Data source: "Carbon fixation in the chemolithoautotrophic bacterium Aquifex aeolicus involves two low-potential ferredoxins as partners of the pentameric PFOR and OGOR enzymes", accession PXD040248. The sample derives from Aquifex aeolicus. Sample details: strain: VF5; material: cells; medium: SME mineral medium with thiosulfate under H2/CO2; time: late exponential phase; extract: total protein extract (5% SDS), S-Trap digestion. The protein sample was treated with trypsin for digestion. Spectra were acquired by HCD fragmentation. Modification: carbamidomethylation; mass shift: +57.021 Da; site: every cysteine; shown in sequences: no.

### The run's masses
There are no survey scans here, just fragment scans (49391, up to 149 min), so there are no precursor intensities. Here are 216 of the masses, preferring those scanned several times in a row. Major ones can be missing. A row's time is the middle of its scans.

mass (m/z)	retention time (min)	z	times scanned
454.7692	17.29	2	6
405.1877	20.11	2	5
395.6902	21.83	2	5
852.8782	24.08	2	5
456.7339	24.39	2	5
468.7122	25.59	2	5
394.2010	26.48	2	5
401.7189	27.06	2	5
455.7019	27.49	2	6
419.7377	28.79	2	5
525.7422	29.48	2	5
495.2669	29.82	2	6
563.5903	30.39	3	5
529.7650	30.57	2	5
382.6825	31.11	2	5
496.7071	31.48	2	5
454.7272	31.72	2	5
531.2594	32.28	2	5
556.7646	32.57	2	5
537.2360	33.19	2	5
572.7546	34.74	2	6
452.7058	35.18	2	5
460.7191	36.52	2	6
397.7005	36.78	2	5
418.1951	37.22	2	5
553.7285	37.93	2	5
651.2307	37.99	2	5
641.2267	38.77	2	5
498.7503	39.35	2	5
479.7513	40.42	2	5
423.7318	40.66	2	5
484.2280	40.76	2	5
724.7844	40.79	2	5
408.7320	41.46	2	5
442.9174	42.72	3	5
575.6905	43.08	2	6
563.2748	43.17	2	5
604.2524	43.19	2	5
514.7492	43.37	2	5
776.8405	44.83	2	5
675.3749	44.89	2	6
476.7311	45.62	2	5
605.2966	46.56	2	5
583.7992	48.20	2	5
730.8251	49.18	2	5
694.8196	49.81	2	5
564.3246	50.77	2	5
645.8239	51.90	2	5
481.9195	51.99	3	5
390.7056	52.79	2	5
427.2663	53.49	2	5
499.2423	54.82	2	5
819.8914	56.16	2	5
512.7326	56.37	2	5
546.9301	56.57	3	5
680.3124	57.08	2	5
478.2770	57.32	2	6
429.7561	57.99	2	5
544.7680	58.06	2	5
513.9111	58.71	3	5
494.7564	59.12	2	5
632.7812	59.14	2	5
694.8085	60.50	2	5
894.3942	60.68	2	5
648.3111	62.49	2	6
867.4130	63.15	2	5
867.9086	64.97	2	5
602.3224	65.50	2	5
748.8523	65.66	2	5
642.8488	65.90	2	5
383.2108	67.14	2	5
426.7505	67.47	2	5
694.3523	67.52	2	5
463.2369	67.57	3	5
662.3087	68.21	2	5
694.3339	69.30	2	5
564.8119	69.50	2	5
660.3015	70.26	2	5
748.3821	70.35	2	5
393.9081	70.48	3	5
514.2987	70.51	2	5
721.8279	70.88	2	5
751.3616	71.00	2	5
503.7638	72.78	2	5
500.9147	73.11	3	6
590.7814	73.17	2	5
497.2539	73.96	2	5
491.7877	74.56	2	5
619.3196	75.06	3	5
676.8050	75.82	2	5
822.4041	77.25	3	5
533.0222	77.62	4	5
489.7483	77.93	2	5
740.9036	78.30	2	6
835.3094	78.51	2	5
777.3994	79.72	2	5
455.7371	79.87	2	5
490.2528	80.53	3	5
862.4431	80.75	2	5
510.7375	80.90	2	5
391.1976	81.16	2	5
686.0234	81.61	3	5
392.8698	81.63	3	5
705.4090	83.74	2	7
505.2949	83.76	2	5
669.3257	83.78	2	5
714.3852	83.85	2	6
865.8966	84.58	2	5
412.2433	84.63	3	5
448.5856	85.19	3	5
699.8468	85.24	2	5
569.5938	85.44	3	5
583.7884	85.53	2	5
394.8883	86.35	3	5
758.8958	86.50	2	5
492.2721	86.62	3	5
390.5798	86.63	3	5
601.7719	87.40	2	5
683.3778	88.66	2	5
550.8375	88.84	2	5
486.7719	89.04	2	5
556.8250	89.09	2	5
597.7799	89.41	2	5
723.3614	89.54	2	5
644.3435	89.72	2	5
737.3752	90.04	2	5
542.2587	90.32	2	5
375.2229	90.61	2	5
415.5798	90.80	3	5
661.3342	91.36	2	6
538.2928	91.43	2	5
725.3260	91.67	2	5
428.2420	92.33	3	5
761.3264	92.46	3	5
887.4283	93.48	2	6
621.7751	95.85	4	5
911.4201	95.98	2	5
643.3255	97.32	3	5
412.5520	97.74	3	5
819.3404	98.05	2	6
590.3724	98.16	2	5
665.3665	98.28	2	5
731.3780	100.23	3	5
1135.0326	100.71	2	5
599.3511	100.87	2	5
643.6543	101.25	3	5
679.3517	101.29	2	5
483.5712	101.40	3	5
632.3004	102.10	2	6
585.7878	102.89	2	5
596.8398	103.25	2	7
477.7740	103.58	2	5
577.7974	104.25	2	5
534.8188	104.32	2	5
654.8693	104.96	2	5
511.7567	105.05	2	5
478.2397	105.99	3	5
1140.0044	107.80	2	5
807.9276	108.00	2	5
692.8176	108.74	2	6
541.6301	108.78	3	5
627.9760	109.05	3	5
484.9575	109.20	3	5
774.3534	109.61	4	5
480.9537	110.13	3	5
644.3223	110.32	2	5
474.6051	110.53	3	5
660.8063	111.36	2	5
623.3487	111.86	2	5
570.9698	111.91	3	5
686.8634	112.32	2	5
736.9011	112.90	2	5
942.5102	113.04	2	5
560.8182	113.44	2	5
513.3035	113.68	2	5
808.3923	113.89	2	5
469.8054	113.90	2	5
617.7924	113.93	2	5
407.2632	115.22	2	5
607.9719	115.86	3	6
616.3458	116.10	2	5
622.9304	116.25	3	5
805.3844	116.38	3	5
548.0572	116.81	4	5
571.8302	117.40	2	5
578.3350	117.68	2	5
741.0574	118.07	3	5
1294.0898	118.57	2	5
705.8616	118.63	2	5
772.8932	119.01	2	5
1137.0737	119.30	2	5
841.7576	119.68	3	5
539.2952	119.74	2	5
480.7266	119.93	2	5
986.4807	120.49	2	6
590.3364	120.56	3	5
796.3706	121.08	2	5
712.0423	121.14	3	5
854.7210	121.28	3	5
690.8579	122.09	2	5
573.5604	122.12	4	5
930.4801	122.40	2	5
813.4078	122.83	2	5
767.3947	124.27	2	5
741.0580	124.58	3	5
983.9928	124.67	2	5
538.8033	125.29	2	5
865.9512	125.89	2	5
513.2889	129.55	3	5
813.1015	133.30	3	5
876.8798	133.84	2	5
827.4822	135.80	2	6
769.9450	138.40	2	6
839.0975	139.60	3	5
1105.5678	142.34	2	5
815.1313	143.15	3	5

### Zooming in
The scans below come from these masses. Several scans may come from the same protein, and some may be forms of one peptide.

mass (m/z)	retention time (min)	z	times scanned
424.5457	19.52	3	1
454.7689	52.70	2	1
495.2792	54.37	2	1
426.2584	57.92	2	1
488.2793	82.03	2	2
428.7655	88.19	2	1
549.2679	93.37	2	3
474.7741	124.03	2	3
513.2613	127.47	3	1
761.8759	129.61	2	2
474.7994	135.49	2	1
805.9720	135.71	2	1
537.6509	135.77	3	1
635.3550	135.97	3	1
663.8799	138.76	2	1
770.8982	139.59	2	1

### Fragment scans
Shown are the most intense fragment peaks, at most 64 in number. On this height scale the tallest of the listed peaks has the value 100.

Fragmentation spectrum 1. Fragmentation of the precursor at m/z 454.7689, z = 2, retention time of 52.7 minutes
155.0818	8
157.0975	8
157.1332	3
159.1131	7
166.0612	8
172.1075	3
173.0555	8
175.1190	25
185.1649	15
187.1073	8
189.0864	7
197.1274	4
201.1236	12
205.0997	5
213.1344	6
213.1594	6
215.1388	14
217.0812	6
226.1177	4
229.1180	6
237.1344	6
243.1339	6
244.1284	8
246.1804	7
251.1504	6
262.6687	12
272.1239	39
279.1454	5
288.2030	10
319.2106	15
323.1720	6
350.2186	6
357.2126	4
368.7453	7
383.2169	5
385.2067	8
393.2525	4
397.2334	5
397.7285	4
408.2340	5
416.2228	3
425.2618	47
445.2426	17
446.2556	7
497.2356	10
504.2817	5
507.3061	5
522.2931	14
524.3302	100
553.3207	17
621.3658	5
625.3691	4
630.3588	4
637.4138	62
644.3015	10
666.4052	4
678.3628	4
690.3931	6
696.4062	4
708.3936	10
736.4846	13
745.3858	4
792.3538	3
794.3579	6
ID: GDVIVHLR - very high, 99%
From: DUF4214 domain-containing protein (aq_1079, O67172)
Peak assignments:
y(1) 175.1190
y(2) 288.2030
y(3) 425.2618
y(4) 524.3302
y(4)²⁺ 262.6687
y(5) 637.4138
y(5)²⁺ 319.2106
y(6) 736.4846
y(6)²⁺ 368.7453
b(2) 173.0555
b(3) 272.1239
b(4) 385.2067
y(3)-NH3 408.2340
y(4)-NH3 507.3061
a(3) 244.1284
a(4) 357.2126
prec-NH3²⁺ 446.2556
internal-VI-CO 185.1649
internal-VI 213.1594
internal-VH 237.1344
internal-HL 251.1504
internal-IVH 350.2186

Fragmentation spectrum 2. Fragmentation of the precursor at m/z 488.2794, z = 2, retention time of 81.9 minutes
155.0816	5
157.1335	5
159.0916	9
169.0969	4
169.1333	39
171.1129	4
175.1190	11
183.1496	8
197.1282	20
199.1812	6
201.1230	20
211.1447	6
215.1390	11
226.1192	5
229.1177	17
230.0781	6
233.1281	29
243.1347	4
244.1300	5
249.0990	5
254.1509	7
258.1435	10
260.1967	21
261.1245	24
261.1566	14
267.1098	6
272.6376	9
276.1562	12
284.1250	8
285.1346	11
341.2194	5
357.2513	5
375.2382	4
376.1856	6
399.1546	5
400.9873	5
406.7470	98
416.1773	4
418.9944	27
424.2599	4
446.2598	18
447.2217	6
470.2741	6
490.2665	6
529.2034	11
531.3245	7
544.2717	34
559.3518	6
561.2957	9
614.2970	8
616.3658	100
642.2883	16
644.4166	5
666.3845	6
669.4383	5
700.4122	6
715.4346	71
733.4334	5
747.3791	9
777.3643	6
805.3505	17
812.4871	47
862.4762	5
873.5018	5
ID: YPVGIGLEK - very high, 99%
From: RCK C-terminal domain-containing protein (aq_414, O66730)
Peak assignments:
y(2) 276.1562
y(4) 446.2598
y(5) 559.3518
y(6) 616.3658
y(7) 715.4346
y(8) 812.4871
y(8)²⁺ 406.7470
b(2) 261.1245
b(7) 700.4122
y(2)-H2O 258.1435
a(2) 233.1281
internal-PV-CO 169.1333
internal-GI 171.1129
internal-PV 197.1282
internal-LE-CO 215.1390
internal-LE 243.1347
internal-PVG 254.1509
internal-GIGL 341.2194

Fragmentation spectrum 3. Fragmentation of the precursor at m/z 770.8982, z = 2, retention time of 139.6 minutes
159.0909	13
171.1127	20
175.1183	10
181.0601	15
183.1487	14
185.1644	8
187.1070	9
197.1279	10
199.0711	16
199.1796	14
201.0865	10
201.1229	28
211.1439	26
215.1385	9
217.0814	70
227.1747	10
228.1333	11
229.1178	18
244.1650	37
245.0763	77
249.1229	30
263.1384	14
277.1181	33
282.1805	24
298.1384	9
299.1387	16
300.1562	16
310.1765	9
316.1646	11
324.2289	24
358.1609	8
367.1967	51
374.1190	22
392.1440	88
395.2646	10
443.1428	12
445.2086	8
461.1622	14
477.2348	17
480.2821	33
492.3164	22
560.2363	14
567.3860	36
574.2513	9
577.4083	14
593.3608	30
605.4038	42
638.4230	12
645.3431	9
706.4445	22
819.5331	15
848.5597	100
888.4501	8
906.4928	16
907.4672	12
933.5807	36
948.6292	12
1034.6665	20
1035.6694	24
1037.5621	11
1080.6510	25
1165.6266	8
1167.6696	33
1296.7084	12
ID: DEESFNLLLIGYK - very high, 99%
From: RCK C-terminal domain-containing protein (aq_414, O66730)
Peak assignments:
y(2) 310.1765
y(3) 367.1967
y(4) 480.2821
y(5) 593.3608
y(6) 706.4445
y(7) 819.5331
y(8) 933.5807
y(9) 1080.6510
y(10) 1167.6696
y(11) 1296.7084
b(2) 245.0763
b(3) 374.1190
b(4)-H2O 443.1428
a(2) 217.0814

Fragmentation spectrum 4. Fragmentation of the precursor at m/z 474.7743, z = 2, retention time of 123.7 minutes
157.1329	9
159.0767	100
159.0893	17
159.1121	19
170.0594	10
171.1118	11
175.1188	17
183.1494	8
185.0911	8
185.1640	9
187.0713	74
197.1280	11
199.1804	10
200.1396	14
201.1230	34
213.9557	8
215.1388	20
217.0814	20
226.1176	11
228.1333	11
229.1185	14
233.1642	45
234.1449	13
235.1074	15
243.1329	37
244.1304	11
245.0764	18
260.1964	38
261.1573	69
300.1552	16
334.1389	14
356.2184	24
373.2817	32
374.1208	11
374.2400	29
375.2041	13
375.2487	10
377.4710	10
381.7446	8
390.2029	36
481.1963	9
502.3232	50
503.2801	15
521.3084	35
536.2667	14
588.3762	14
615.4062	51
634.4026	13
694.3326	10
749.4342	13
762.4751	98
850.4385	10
ID: GEFLELLK - very high, 99%
From: DUF4214 domain-containing protein (aq_1079, O67172)
Peak assignments:
y(2) 260.1964
y(3) 373.2817
y(4) 502.3232
y(5) 615.4062
y(6) 762.4751
y(6)²⁺ 381.7446
b(2) 187.0713
b(3) 334.1389
a(2) 159.0767
internal-LEL 356.2184
internal-EFL 390.2029

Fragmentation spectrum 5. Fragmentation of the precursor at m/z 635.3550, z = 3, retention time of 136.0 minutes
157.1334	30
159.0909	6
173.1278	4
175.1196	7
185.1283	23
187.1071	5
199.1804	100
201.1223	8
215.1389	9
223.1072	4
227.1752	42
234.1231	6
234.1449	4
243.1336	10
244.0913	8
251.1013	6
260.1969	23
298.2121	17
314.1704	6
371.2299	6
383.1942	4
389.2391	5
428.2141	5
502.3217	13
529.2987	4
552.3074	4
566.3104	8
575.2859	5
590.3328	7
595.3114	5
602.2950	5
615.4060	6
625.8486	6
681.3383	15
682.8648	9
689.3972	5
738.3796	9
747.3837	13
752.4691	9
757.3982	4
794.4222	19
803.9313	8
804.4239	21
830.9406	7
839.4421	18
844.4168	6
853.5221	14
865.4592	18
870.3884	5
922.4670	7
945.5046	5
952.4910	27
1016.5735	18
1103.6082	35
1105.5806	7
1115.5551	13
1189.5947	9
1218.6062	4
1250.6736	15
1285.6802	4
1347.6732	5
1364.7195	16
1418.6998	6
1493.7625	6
ID: LIALENFSYTHILELK - very high, 99%
From: DUF4214 domain-containing protein (aq_1079, O67172)
Peak assignments:
y(2) 260.1969
y(3) 389.2391
y(4) 502.3217
y(5) 615.4060
y(6) 752.4691
y(7) 853.5221
y(8) 1016.5735
y(9) 1103.6082
y(9)²⁺ 552.3074
y(10) 1250.6736
y(10)²⁺ 625.8486
y(11) 1364.7195
y(11)²⁺ 682.8648
y(12) 1493.7625
y(12)²⁺ 747.3837
y(13)²⁺ 803.9313
y(14)²⁺ 839.4421
b(2) 227.1752
b(3) 298.2121
y(3)-H2O 371.2299
y(12)-H2O²⁺ 738.3796
y(14)-NH3²⁺ 830.9406
a(2) 199.1804
internal-IA-CO 157.1334
internal-IA 185.1283
internal-LE-CO 215.1389
internal-SY-CO 223.1072
internal-LE 243.1336
internal-EN 244.0913
internal-SY 251.1013
internal-ALE 314.1704
internal-ALEN 428.2141
Likely interfering peptide: GVYSAIDFLMR, charge 2, m/z 636.33; its peaks: y(1) 175.1196, y(4) 566.3104, y(5) 681.3383, y(6) 794.4222, y(7) 865.4592, y(8) 952.4910, y(9) 1115.5551

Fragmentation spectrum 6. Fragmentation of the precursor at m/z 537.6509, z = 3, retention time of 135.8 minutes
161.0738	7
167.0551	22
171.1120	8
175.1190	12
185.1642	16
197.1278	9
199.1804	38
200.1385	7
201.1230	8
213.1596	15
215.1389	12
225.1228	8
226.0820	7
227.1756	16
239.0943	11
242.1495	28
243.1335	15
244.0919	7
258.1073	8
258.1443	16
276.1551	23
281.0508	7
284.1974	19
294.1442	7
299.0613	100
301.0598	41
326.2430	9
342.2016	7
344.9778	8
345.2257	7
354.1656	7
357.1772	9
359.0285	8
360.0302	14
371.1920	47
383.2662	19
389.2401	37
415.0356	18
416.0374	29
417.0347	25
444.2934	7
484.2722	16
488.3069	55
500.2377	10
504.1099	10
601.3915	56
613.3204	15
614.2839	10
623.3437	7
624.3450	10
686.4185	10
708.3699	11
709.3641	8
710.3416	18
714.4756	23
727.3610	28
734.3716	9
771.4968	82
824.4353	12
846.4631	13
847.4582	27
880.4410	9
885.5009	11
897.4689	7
ID: IQEIENLGLIVLEK - very high, 99%
From: RCK C-terminal domain-containing protein (aq_414, O66730)
Peak assignments:
y(2) 276.1551
y(3) 389.2401
y(4) 488.3069
y(5) 601.3915
y(6) 714.4756
y(7) 771.4968
b(2) 242.1495
b(3) 371.1920
b(4) 484.2722
b(5) 613.3204
b(6) 727.3610
b(8) 897.4689
y(2)-H2O 258.1443
b(2)-NH3 225.1228
b(3)-NH3 354.1656
b(6)-NH3 710.3416
b(8)-NH3 880.4410
internal-LG 171.1120
internal-IV-CO 185.1642
internal-LI-CO 199.1804
internal-IV 213.1596
internal-EI-CO 215.1389
internal-EN-H2O 226.0820
internal-LI 227.1756
internal-EI 243.1335
internal-EN 244.0919
internal-QE 258.1073
internal-LGL 284.1974
internal-LIV 326.2430
internal-VLE 342.2016
internal-IEN 357.1772
internal-GLIV 383.2662
internal-QEIE 500.2377

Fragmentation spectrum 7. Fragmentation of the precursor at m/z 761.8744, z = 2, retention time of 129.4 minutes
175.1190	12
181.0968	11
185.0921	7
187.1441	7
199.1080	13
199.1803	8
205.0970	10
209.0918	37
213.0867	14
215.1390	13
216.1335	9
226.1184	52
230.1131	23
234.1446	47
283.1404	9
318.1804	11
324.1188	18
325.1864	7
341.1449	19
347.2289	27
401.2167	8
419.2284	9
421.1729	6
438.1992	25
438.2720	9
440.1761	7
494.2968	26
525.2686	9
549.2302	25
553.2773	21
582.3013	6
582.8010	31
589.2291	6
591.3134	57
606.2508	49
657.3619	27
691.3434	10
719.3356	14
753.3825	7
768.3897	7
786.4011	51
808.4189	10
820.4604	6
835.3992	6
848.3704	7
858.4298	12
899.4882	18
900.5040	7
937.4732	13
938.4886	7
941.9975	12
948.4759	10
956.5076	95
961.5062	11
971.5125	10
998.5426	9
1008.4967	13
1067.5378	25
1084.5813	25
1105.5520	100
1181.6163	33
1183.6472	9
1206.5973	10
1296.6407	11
ID: EPDPQGIEYFLSK - very high, 99%
From: DUF4214 domain-containing protein (aq_1079, O67172)
Peak assignments:
y(2) 234.1446
y(3) 347.2289
y(4) 494.2968
y(5) 657.3619
y(6) 786.4011
y(7) 899.4882
y(8) 956.5076
y(10) 1181.6163
y(10)²⁺ 591.3134
y(11) 1296.6407
y(2)-H2O 216.1335
y(6)-H2O 768.3897
y(8)-H2O 938.4886
y(9)-NH3 1067.5378
y(10)-H2O²⁺ 582.3013
y(10)-NH3²⁺ 582.8010
b(2)-H2O 209.0918
b(3)-H2O 324.1188
b(4)-H2O 421.1729
b(5)-H2O 549.2302
b(6)-H2O 606.2508
b(7)-H2O 719.3356
b(8)-H2O 848.3704
a(2) 199.1080
internal-PD-CO 185.0921
internal-PD 213.0867
internal-PQ 226.1184
internal-PQG 283.1404
internal-DPQ 341.1449
internal-PDPQ 438.1992
internal-PQGIE 525.2686

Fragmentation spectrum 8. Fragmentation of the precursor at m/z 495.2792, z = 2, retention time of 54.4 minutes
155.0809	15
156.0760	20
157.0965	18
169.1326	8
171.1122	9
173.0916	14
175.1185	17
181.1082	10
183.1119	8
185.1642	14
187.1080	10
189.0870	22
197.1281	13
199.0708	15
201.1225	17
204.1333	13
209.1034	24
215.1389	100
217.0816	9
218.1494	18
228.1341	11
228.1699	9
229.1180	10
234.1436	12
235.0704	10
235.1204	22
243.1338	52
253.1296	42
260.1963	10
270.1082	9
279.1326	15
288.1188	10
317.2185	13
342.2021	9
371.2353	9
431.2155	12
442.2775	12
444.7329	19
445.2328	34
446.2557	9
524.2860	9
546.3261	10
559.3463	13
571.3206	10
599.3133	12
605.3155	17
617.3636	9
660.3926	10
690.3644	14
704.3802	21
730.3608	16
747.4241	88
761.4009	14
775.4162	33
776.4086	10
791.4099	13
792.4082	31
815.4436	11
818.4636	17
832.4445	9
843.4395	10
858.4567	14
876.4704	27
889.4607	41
ID: LESTLEVAK - very high, 99%
From: RCK C-terminal domain-containing protein (aq_414, O66730)
Peak assignments:
y(2) 218.1494
y(3) 317.2185
y(4) 446.2557
y(5) 559.3463
y(6) 660.3926
y(7) 747.4241
y(8) 876.4704
b(2) 243.1338
b(4) 431.2155
b(8) 843.4395
y(2)-NH3 201.1225
y(8)-H2O 858.4567
a(2) 215.1389
internal-LEV 342.2021
Likely interfering peptide: DTAVEELSK, charge 2, m/z 496.25; its peaks: b(2) 217.0816, y(2) 234.1436, b(3) 288.1188, y(5) 605.3155, y(6) 704.3802, y(7) 775.4162

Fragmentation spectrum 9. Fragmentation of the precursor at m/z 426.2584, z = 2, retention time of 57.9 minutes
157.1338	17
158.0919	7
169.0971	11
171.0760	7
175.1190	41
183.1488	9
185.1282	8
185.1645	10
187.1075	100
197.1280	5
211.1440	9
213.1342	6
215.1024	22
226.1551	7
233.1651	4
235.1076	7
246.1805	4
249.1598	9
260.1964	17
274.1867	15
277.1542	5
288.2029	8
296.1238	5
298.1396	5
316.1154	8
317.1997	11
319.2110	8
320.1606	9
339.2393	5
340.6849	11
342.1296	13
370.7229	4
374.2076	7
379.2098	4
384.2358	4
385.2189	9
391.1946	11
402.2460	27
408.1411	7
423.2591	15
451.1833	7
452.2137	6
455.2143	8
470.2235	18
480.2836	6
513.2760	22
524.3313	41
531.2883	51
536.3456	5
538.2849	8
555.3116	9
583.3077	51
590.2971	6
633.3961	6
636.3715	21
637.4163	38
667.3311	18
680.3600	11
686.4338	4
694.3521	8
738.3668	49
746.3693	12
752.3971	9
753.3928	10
Relative to scan 1, the neutral mass is about 57.02 Da lighter. Recurring here: scan 1's y(1), y(2), y(4), y(5) and y(5)²⁺. Shifted by that mass: scan 1's b(3) to 215.1024 (b(2) here).
ID: DVIVHLR - high, 85% or none of these - very low, 15%
From: DUF4214 domain-containing protein (aq_1079, O67172)
Peak assignments:
y(1) 175.1190
y(2) 288.2029
y(4) 524.3313
y(5) 637.4163
y(5)²⁺ 319.2110
b(2) 215.1024
y(1)-NH3 158.0919
a(2) 187.1075

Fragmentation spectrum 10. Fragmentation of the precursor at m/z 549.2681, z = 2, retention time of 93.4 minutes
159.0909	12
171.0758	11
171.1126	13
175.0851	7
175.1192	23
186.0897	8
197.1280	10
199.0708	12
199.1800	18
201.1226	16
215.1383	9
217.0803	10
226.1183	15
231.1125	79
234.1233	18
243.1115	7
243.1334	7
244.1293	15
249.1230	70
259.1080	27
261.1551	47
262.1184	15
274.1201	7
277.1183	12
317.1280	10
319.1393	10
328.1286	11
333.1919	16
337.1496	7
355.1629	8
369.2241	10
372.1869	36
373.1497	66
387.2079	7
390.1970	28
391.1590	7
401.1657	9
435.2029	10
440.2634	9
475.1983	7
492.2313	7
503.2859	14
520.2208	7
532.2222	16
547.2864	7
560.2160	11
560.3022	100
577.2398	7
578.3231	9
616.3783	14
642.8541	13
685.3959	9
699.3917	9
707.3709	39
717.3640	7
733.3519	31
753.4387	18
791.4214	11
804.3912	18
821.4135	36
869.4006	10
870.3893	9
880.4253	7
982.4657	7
ID: EFNFGIENK - very high, 99%
From: DUF4214 domain-containing protein (aq_1079, O67172)
Peak assignments:
y(2) 261.1551
y(3) 390.1970
y(4) 503.2859
y(5) 560.3022
y(6) 707.3709
y(7) 821.4135
b(2) 277.1183
b(3) 391.1590
y(2)-NH3 244.1293
y(3)-H2O 372.1869
y(7)-NH3 804.3912
b(2)-H2O 259.1080
b(3)-H2O 373.1497
b(4)-H2O 520.2208
b(5)-H2O 577.2398
a(2) 249.1230
internal-GI 171.1126
internal-IE-CO 215.1383
internal-FN-CO 234.1233
internal-IE 243.1334
internal-FN 262.1184
internal-NFG 319.1393

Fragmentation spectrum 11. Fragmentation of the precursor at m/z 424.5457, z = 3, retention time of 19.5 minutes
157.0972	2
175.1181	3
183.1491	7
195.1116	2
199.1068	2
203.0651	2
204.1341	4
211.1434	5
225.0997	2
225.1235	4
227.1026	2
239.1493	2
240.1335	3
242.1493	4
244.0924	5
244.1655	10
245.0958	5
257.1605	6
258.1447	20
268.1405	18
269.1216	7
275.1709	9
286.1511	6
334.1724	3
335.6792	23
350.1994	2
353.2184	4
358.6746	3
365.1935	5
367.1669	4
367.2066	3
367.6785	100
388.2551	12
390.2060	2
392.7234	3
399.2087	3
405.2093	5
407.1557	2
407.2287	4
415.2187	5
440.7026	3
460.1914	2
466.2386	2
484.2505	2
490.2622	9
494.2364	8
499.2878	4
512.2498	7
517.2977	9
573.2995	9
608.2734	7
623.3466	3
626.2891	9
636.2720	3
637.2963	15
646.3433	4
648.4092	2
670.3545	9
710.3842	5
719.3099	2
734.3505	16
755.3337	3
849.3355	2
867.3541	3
ID: ERPENEELQK - very high, 99%
From: RCK C-terminal domain-containing protein (aq_414, O66730)
Peak assignments:
y(2) 275.1709
y(3) 388.2551
y(4) 517.2977
y(5) 646.3433
b(2) 286.1511
b(4) 512.2498
b(5) 626.2891
b(6) 755.3337
y(2)-H2O 257.1605
y(2)-NH3 258.1447
y(4)-H2O 499.2878
b(2)-H2O 268.1405
b(2)-NH3 269.1216
b(3)-H2O 365.1935
b(4)-H2O 494.2364
b(5)-H2O 608.2734
b(7)-NH3 867.3541
a(4) 484.2505

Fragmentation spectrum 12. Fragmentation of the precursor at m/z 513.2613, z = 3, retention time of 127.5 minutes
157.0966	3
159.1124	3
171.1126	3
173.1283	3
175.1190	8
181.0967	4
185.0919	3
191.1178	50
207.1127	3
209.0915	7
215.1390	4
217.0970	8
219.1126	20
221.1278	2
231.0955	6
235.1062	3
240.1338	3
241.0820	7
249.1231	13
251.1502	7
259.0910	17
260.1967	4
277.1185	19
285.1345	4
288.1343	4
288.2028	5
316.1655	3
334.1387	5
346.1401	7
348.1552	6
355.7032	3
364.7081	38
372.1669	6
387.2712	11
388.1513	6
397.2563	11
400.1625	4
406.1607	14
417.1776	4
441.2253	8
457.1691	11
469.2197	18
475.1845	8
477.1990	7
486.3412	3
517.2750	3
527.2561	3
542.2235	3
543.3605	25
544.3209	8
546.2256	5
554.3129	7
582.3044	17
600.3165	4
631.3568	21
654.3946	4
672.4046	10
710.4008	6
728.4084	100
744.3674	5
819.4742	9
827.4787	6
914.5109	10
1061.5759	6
ID: AFEEFSVPSFHLK - very high, 99%
From: RCK C-terminal domain-containing protein (aq_414, O66730)
Peak assignments:
y(2) 260.1967
y(3) 397.2563
y(4) 544.3209
y(5) 631.3568
y(6) 728.4084
y(6)²⁺ 364.7081
y(7) 827.4787
y(8) 914.5109
y(9) 1061.5759
b(2) 219.1126
b(3) 348.1552
b(4) 477.1990
y(6)-H2O 710.4008
y(6)-H2O²⁺ 355.7032
a(2) 191.1178
internal-PS-CO 157.0966
internal-PS 185.0919
internal-FS-CO 207.1127
internal-FS-H2O 217.0970
internal-EE-CO 231.0955
internal-FS 235.1062
internal-EE-H2O 241.0820
internal-FE-CO 249.1231
internal-HL 251.1502
internal-EE 259.0910
internal-FE 277.1185
internal-FH 285.1345
internal-SFH 372.1669
internal-FEE-H2O 388.1513
internal-FEE 406.1607
internal-PSFH 469.2197
internal-PSFHL 582.3044

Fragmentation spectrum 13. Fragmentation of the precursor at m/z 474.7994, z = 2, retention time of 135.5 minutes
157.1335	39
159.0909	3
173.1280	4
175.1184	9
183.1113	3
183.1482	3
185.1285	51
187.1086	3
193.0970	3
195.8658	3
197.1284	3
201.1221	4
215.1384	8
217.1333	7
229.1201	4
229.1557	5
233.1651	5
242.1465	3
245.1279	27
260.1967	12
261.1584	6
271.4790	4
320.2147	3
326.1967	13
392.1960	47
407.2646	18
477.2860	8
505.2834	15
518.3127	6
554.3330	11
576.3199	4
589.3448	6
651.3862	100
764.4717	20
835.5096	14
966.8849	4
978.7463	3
ID: LAIPFFLK - very high, 99%
From: DUF4214 domain-containing protein (aq_1079, O67172)
Peak assignments:
y(2) 260.1967
y(3) 407.2646
y(4) 554.3330
y(5) 651.3862
y(5)²⁺ 326.1967
y(6) 764.4717
y(7) 835.5096
b(2) 185.1285
a(2) 157.1335
internal-PF-CO 217.1333
internal-FL-CO 233.1651
internal-PF 245.1279
internal-FL 261.1584
internal-PFF 392.1960
internal-IPFF 505.2834

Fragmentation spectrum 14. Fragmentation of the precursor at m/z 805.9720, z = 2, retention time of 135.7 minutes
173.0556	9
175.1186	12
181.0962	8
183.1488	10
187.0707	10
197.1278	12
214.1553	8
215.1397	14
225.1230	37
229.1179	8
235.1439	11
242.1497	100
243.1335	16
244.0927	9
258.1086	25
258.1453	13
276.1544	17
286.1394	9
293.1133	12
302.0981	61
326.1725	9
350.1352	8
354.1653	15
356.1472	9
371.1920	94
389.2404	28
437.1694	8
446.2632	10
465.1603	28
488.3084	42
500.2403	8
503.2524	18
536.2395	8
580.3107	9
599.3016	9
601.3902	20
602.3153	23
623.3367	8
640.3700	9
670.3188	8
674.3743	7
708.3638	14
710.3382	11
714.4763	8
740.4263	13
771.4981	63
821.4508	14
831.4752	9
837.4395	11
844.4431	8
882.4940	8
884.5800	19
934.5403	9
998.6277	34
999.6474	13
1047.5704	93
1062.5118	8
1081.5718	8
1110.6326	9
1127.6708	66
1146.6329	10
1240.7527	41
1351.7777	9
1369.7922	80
Same neutral mass as scan 6, at another charge and at about the same time. The peaks in common include scan 6's b(2), b(3), y(2), y(3), y(4), y(5), y(6) and y(7).
ID: IQEIENLGLIVLEK - very high, 99%
From: RCK C-terminal domain-containing protein (aq_414, O66730)
Peak assignments:
y(2) 276.1544
y(3) 389.2404
y(4) 488.3084
y(5) 601.3902
y(6) 714.4763
y(7) 771.4981
y(8) 884.5800
y(9) 998.6277
y(10) 1127.6708
y(11) 1240.7527
y(12) 1369.7922
b(2) 242.1497
b(3) 371.1920
y(2)-H2O 258.1453
y(10)-NH3 1110.6326
y(12)-H2O 1351.7777
y(13)-H2O²⁺ 740.4263
b(2)-NH3 225.1230
b(3)-NH3 354.1653
b(6)-NH3 710.3382
a(2) 214.1553
internal-EI-CO 215.1397
internal-EI 243.1335
internal-EN 244.0927
internal-QE 258.1086

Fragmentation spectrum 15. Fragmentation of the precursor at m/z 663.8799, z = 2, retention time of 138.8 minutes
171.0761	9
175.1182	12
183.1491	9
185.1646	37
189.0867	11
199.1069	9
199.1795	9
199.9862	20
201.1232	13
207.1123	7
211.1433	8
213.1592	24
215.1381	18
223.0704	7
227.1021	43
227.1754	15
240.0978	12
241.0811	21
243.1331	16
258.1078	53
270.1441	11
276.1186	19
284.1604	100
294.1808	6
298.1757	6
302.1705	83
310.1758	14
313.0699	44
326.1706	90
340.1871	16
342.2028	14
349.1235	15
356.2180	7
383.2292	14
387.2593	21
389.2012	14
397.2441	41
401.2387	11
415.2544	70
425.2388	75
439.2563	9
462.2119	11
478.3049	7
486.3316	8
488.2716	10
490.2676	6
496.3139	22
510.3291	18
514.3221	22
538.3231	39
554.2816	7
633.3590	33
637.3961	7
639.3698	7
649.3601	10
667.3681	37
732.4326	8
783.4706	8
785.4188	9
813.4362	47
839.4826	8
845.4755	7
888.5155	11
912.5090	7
ID: STLLVPEVVLEQ - very high, 99%
From: RCK C-terminal domain-containing protein (aq_414, O66730)
Peak assignments:
y(2) 276.1186
y(3) 389.2012
y(4) 488.2716
y(7) 813.4362
y(8) 912.5090
b(2) 189.0867
b(3) 302.1705
b(4) 415.2544
b(5) 514.3221
b(8) 839.4826
y(2)-H2O 258.1078
b(2)-H2O 171.0761
b(3)-H2O 284.1604
b(4)-H2O 397.2441
b(5)-H2O 496.3139
a(4) 387.2593
a(5) 486.3316
internal-VPE 326.1706
internal-VLE 342.2028
internal-VPEV 425.2388
internal-LVPE 439.2563
internal-PEVVL 538.3231
internal-PEVVLE 667.3681

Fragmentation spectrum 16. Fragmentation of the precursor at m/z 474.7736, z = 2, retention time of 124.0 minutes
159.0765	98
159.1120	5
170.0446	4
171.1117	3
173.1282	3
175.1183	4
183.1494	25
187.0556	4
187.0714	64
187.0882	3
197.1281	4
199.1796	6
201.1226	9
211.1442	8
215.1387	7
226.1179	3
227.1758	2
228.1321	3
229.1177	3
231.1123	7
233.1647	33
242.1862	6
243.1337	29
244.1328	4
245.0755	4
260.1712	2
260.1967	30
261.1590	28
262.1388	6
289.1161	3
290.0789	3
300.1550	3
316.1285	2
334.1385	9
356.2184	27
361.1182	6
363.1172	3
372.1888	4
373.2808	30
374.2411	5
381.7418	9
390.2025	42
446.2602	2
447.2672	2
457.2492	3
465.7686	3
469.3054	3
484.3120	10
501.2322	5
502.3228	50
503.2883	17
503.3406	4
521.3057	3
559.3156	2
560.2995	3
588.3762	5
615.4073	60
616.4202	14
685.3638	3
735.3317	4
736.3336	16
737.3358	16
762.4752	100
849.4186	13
The same precursor as scan 4 and at about the same time. Recurring here: that scan's b(2), b(3), y(2), y(3), y(4), y(5), y(6) and y(6)²⁺.
ID: GEFLELLK - very high, 99%
From: DUF4214 domain-containing protein (aq_1079, O67172)
Peak assignments:
y(2) 260.1967
y(3) 373.2808
y(4) 502.3228
y(5) 615.4073
y(6) 762.4752
y(6)²⁺ 381.7418
y(7)²⁺ 446.2602
b(2) 187.0714
b(3) 334.1385
y(2)-H2O 242.1862
y(4)-H2O 484.3120
b(3)-H2O 316.1285
a(2) 159.0765
prec-H2O²⁺ 465.7686
internal-LL-CO 199.1796
internal-LE-CO 215.1387
internal-LL 227.1758
internal-FL-CO 233.1647
internal-LE 243.1337
internal-FL 261.1590
internal-LEL 356.2184
internal-EFL-H2O 372.1888
internal-EFL 390.2025
internal-LELL 469.3054
internal-FLEL 503.2883

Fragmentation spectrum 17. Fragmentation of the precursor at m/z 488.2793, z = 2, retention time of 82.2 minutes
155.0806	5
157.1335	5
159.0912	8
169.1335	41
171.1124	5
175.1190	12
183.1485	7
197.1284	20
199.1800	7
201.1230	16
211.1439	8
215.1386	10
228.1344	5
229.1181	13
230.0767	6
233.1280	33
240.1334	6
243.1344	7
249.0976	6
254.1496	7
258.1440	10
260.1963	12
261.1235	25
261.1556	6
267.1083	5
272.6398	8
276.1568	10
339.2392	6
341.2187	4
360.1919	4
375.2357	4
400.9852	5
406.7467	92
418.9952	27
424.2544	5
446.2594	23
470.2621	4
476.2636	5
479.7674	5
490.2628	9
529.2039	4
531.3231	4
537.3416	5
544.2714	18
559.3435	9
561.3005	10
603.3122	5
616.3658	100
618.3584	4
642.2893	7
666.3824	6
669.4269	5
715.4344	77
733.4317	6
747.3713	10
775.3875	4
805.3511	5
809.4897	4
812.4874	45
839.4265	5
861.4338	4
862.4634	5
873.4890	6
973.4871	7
The same precursor as scan 2 and at about the same time. The peaks in common include that scan's b(2), y(2), y(4), y(5), y(6), y(7), y(8) and y(8)²⁺.
ID: YPVGIGLEK - very high, 99%
From: RCK C-terminal domain-containing protein (aq_414, O66730)
Peak assignments:
y(2) 276.1568
y(4) 446.2594
y(5) 559.3435
y(6) 616.3658
y(7) 715.4344
y(8) 812.4874
y(8)²⁺ 406.7467
b(2) 261.1235
b(3) 360.1919
y(2)-H2O 258.1440
a(2) 233.1280
prec-NH3²⁺ 479.7674
internal-PV-CO 169.1335
internal-GI 171.1124
internal-PV 197.1284
internal-LE-CO 215.1386
internal-GIG 228.1344
internal-LE 243.1344
internal-PVG 254.1496
internal-GIGL 341.2187
internal-PVGIG 424.2544
internal-PVGIGL 537.3416

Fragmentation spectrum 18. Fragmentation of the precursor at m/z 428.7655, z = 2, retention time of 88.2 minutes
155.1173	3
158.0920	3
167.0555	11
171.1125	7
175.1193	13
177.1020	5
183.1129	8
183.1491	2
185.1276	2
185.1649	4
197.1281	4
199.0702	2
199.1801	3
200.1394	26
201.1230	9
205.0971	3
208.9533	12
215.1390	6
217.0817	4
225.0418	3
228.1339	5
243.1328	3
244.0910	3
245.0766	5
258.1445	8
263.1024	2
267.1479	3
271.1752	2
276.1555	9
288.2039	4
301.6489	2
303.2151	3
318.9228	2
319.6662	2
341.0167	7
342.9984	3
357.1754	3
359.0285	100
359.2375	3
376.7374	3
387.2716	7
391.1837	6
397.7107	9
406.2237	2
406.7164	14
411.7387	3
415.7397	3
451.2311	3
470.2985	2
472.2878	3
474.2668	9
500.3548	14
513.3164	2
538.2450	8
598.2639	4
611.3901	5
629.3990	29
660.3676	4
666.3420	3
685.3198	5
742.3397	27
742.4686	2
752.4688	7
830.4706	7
ID: NLELVIR - very high, 99%
From: RCK C-terminal domain-containing protein (aq_414, O66730)
Peak assignments:
y(1) 175.1193
y(2) 288.2039
y(3) 387.2716
y(4) 500.3548
y(5) 629.3990
b(2) 228.1339
b(3) 357.1754
y(1)-NH3 158.0920
y(2)-NH3 271.1752
y(5)-H2O 611.3901
a(2) 200.1394

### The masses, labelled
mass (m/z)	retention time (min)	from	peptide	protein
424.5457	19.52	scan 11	ERPENEELQK	RCK C-terminal domain-containing protein (O66730)
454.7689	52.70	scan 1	GDVIVHLR	DUF4214 domain-containing protein (O67172)
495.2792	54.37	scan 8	LESTLEVAK	RCK C-terminal domain-containing protein (O66730)
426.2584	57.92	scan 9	DVIVHLR	DUF4214 domain-containing protein (O67172)
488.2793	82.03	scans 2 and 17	YPVGIGLEK	RCK C-terminal domain-containing protein (O66730)
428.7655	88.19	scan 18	NLELVIR	RCK C-terminal domain-containing protein (O66730)
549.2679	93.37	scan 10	EFNFGIENK	DUF4214 domain-containing protein (O67172)
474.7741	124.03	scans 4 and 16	GEFLELLK	DUF4214 domain-containing protein (O67172)
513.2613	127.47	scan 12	AFEEFSVPSFHLK	RCK C-terminal domain-containing protein (O66730)
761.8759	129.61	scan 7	EPDPQGIEYFLSK	DUF4214 domain-containing protein (O67172)
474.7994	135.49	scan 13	LAIPFFLK	DUF4214 domain-containing protein (O67172)
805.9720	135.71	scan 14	IQEIENLGLIVLEK	RCK C-terminal domain-containing protein (O66730)
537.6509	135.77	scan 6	IQEIENLGLIVLEK	RCK C-terminal domain-containing protein (O66730)
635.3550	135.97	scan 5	LIALENFSYTHILELK	DUF4214 domain-containing protein (O67172)
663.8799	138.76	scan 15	STLLVPEVVLEQ	RCK C-terminal domain-containing protein (O66730)
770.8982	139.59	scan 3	DEESFNLLLIGYK	RCK C-terminal domain-containing protein (O66730)

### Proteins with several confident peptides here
- Scans 1, 4, 5, 7, 9, 10, 13 and 16: 7 peptides of DUF4214 domain-containing protein (aq_1079, O67172). These scans cover residues 74-86, 95-102, 120-127, 152-167, 203-211 and 257-264 of its 416 residues.
- Scans 2, 3, 6, 8, 11, 12, 14, 15, 17 and 18: 8 peptides of RCK C-terminal domain-containing protein (aq_414, O66730). These scans cover residues 79-87, 105-114, 142-150, 263-276, 290-302, 374-380, 393-405 and 428-439 of its 439 residues.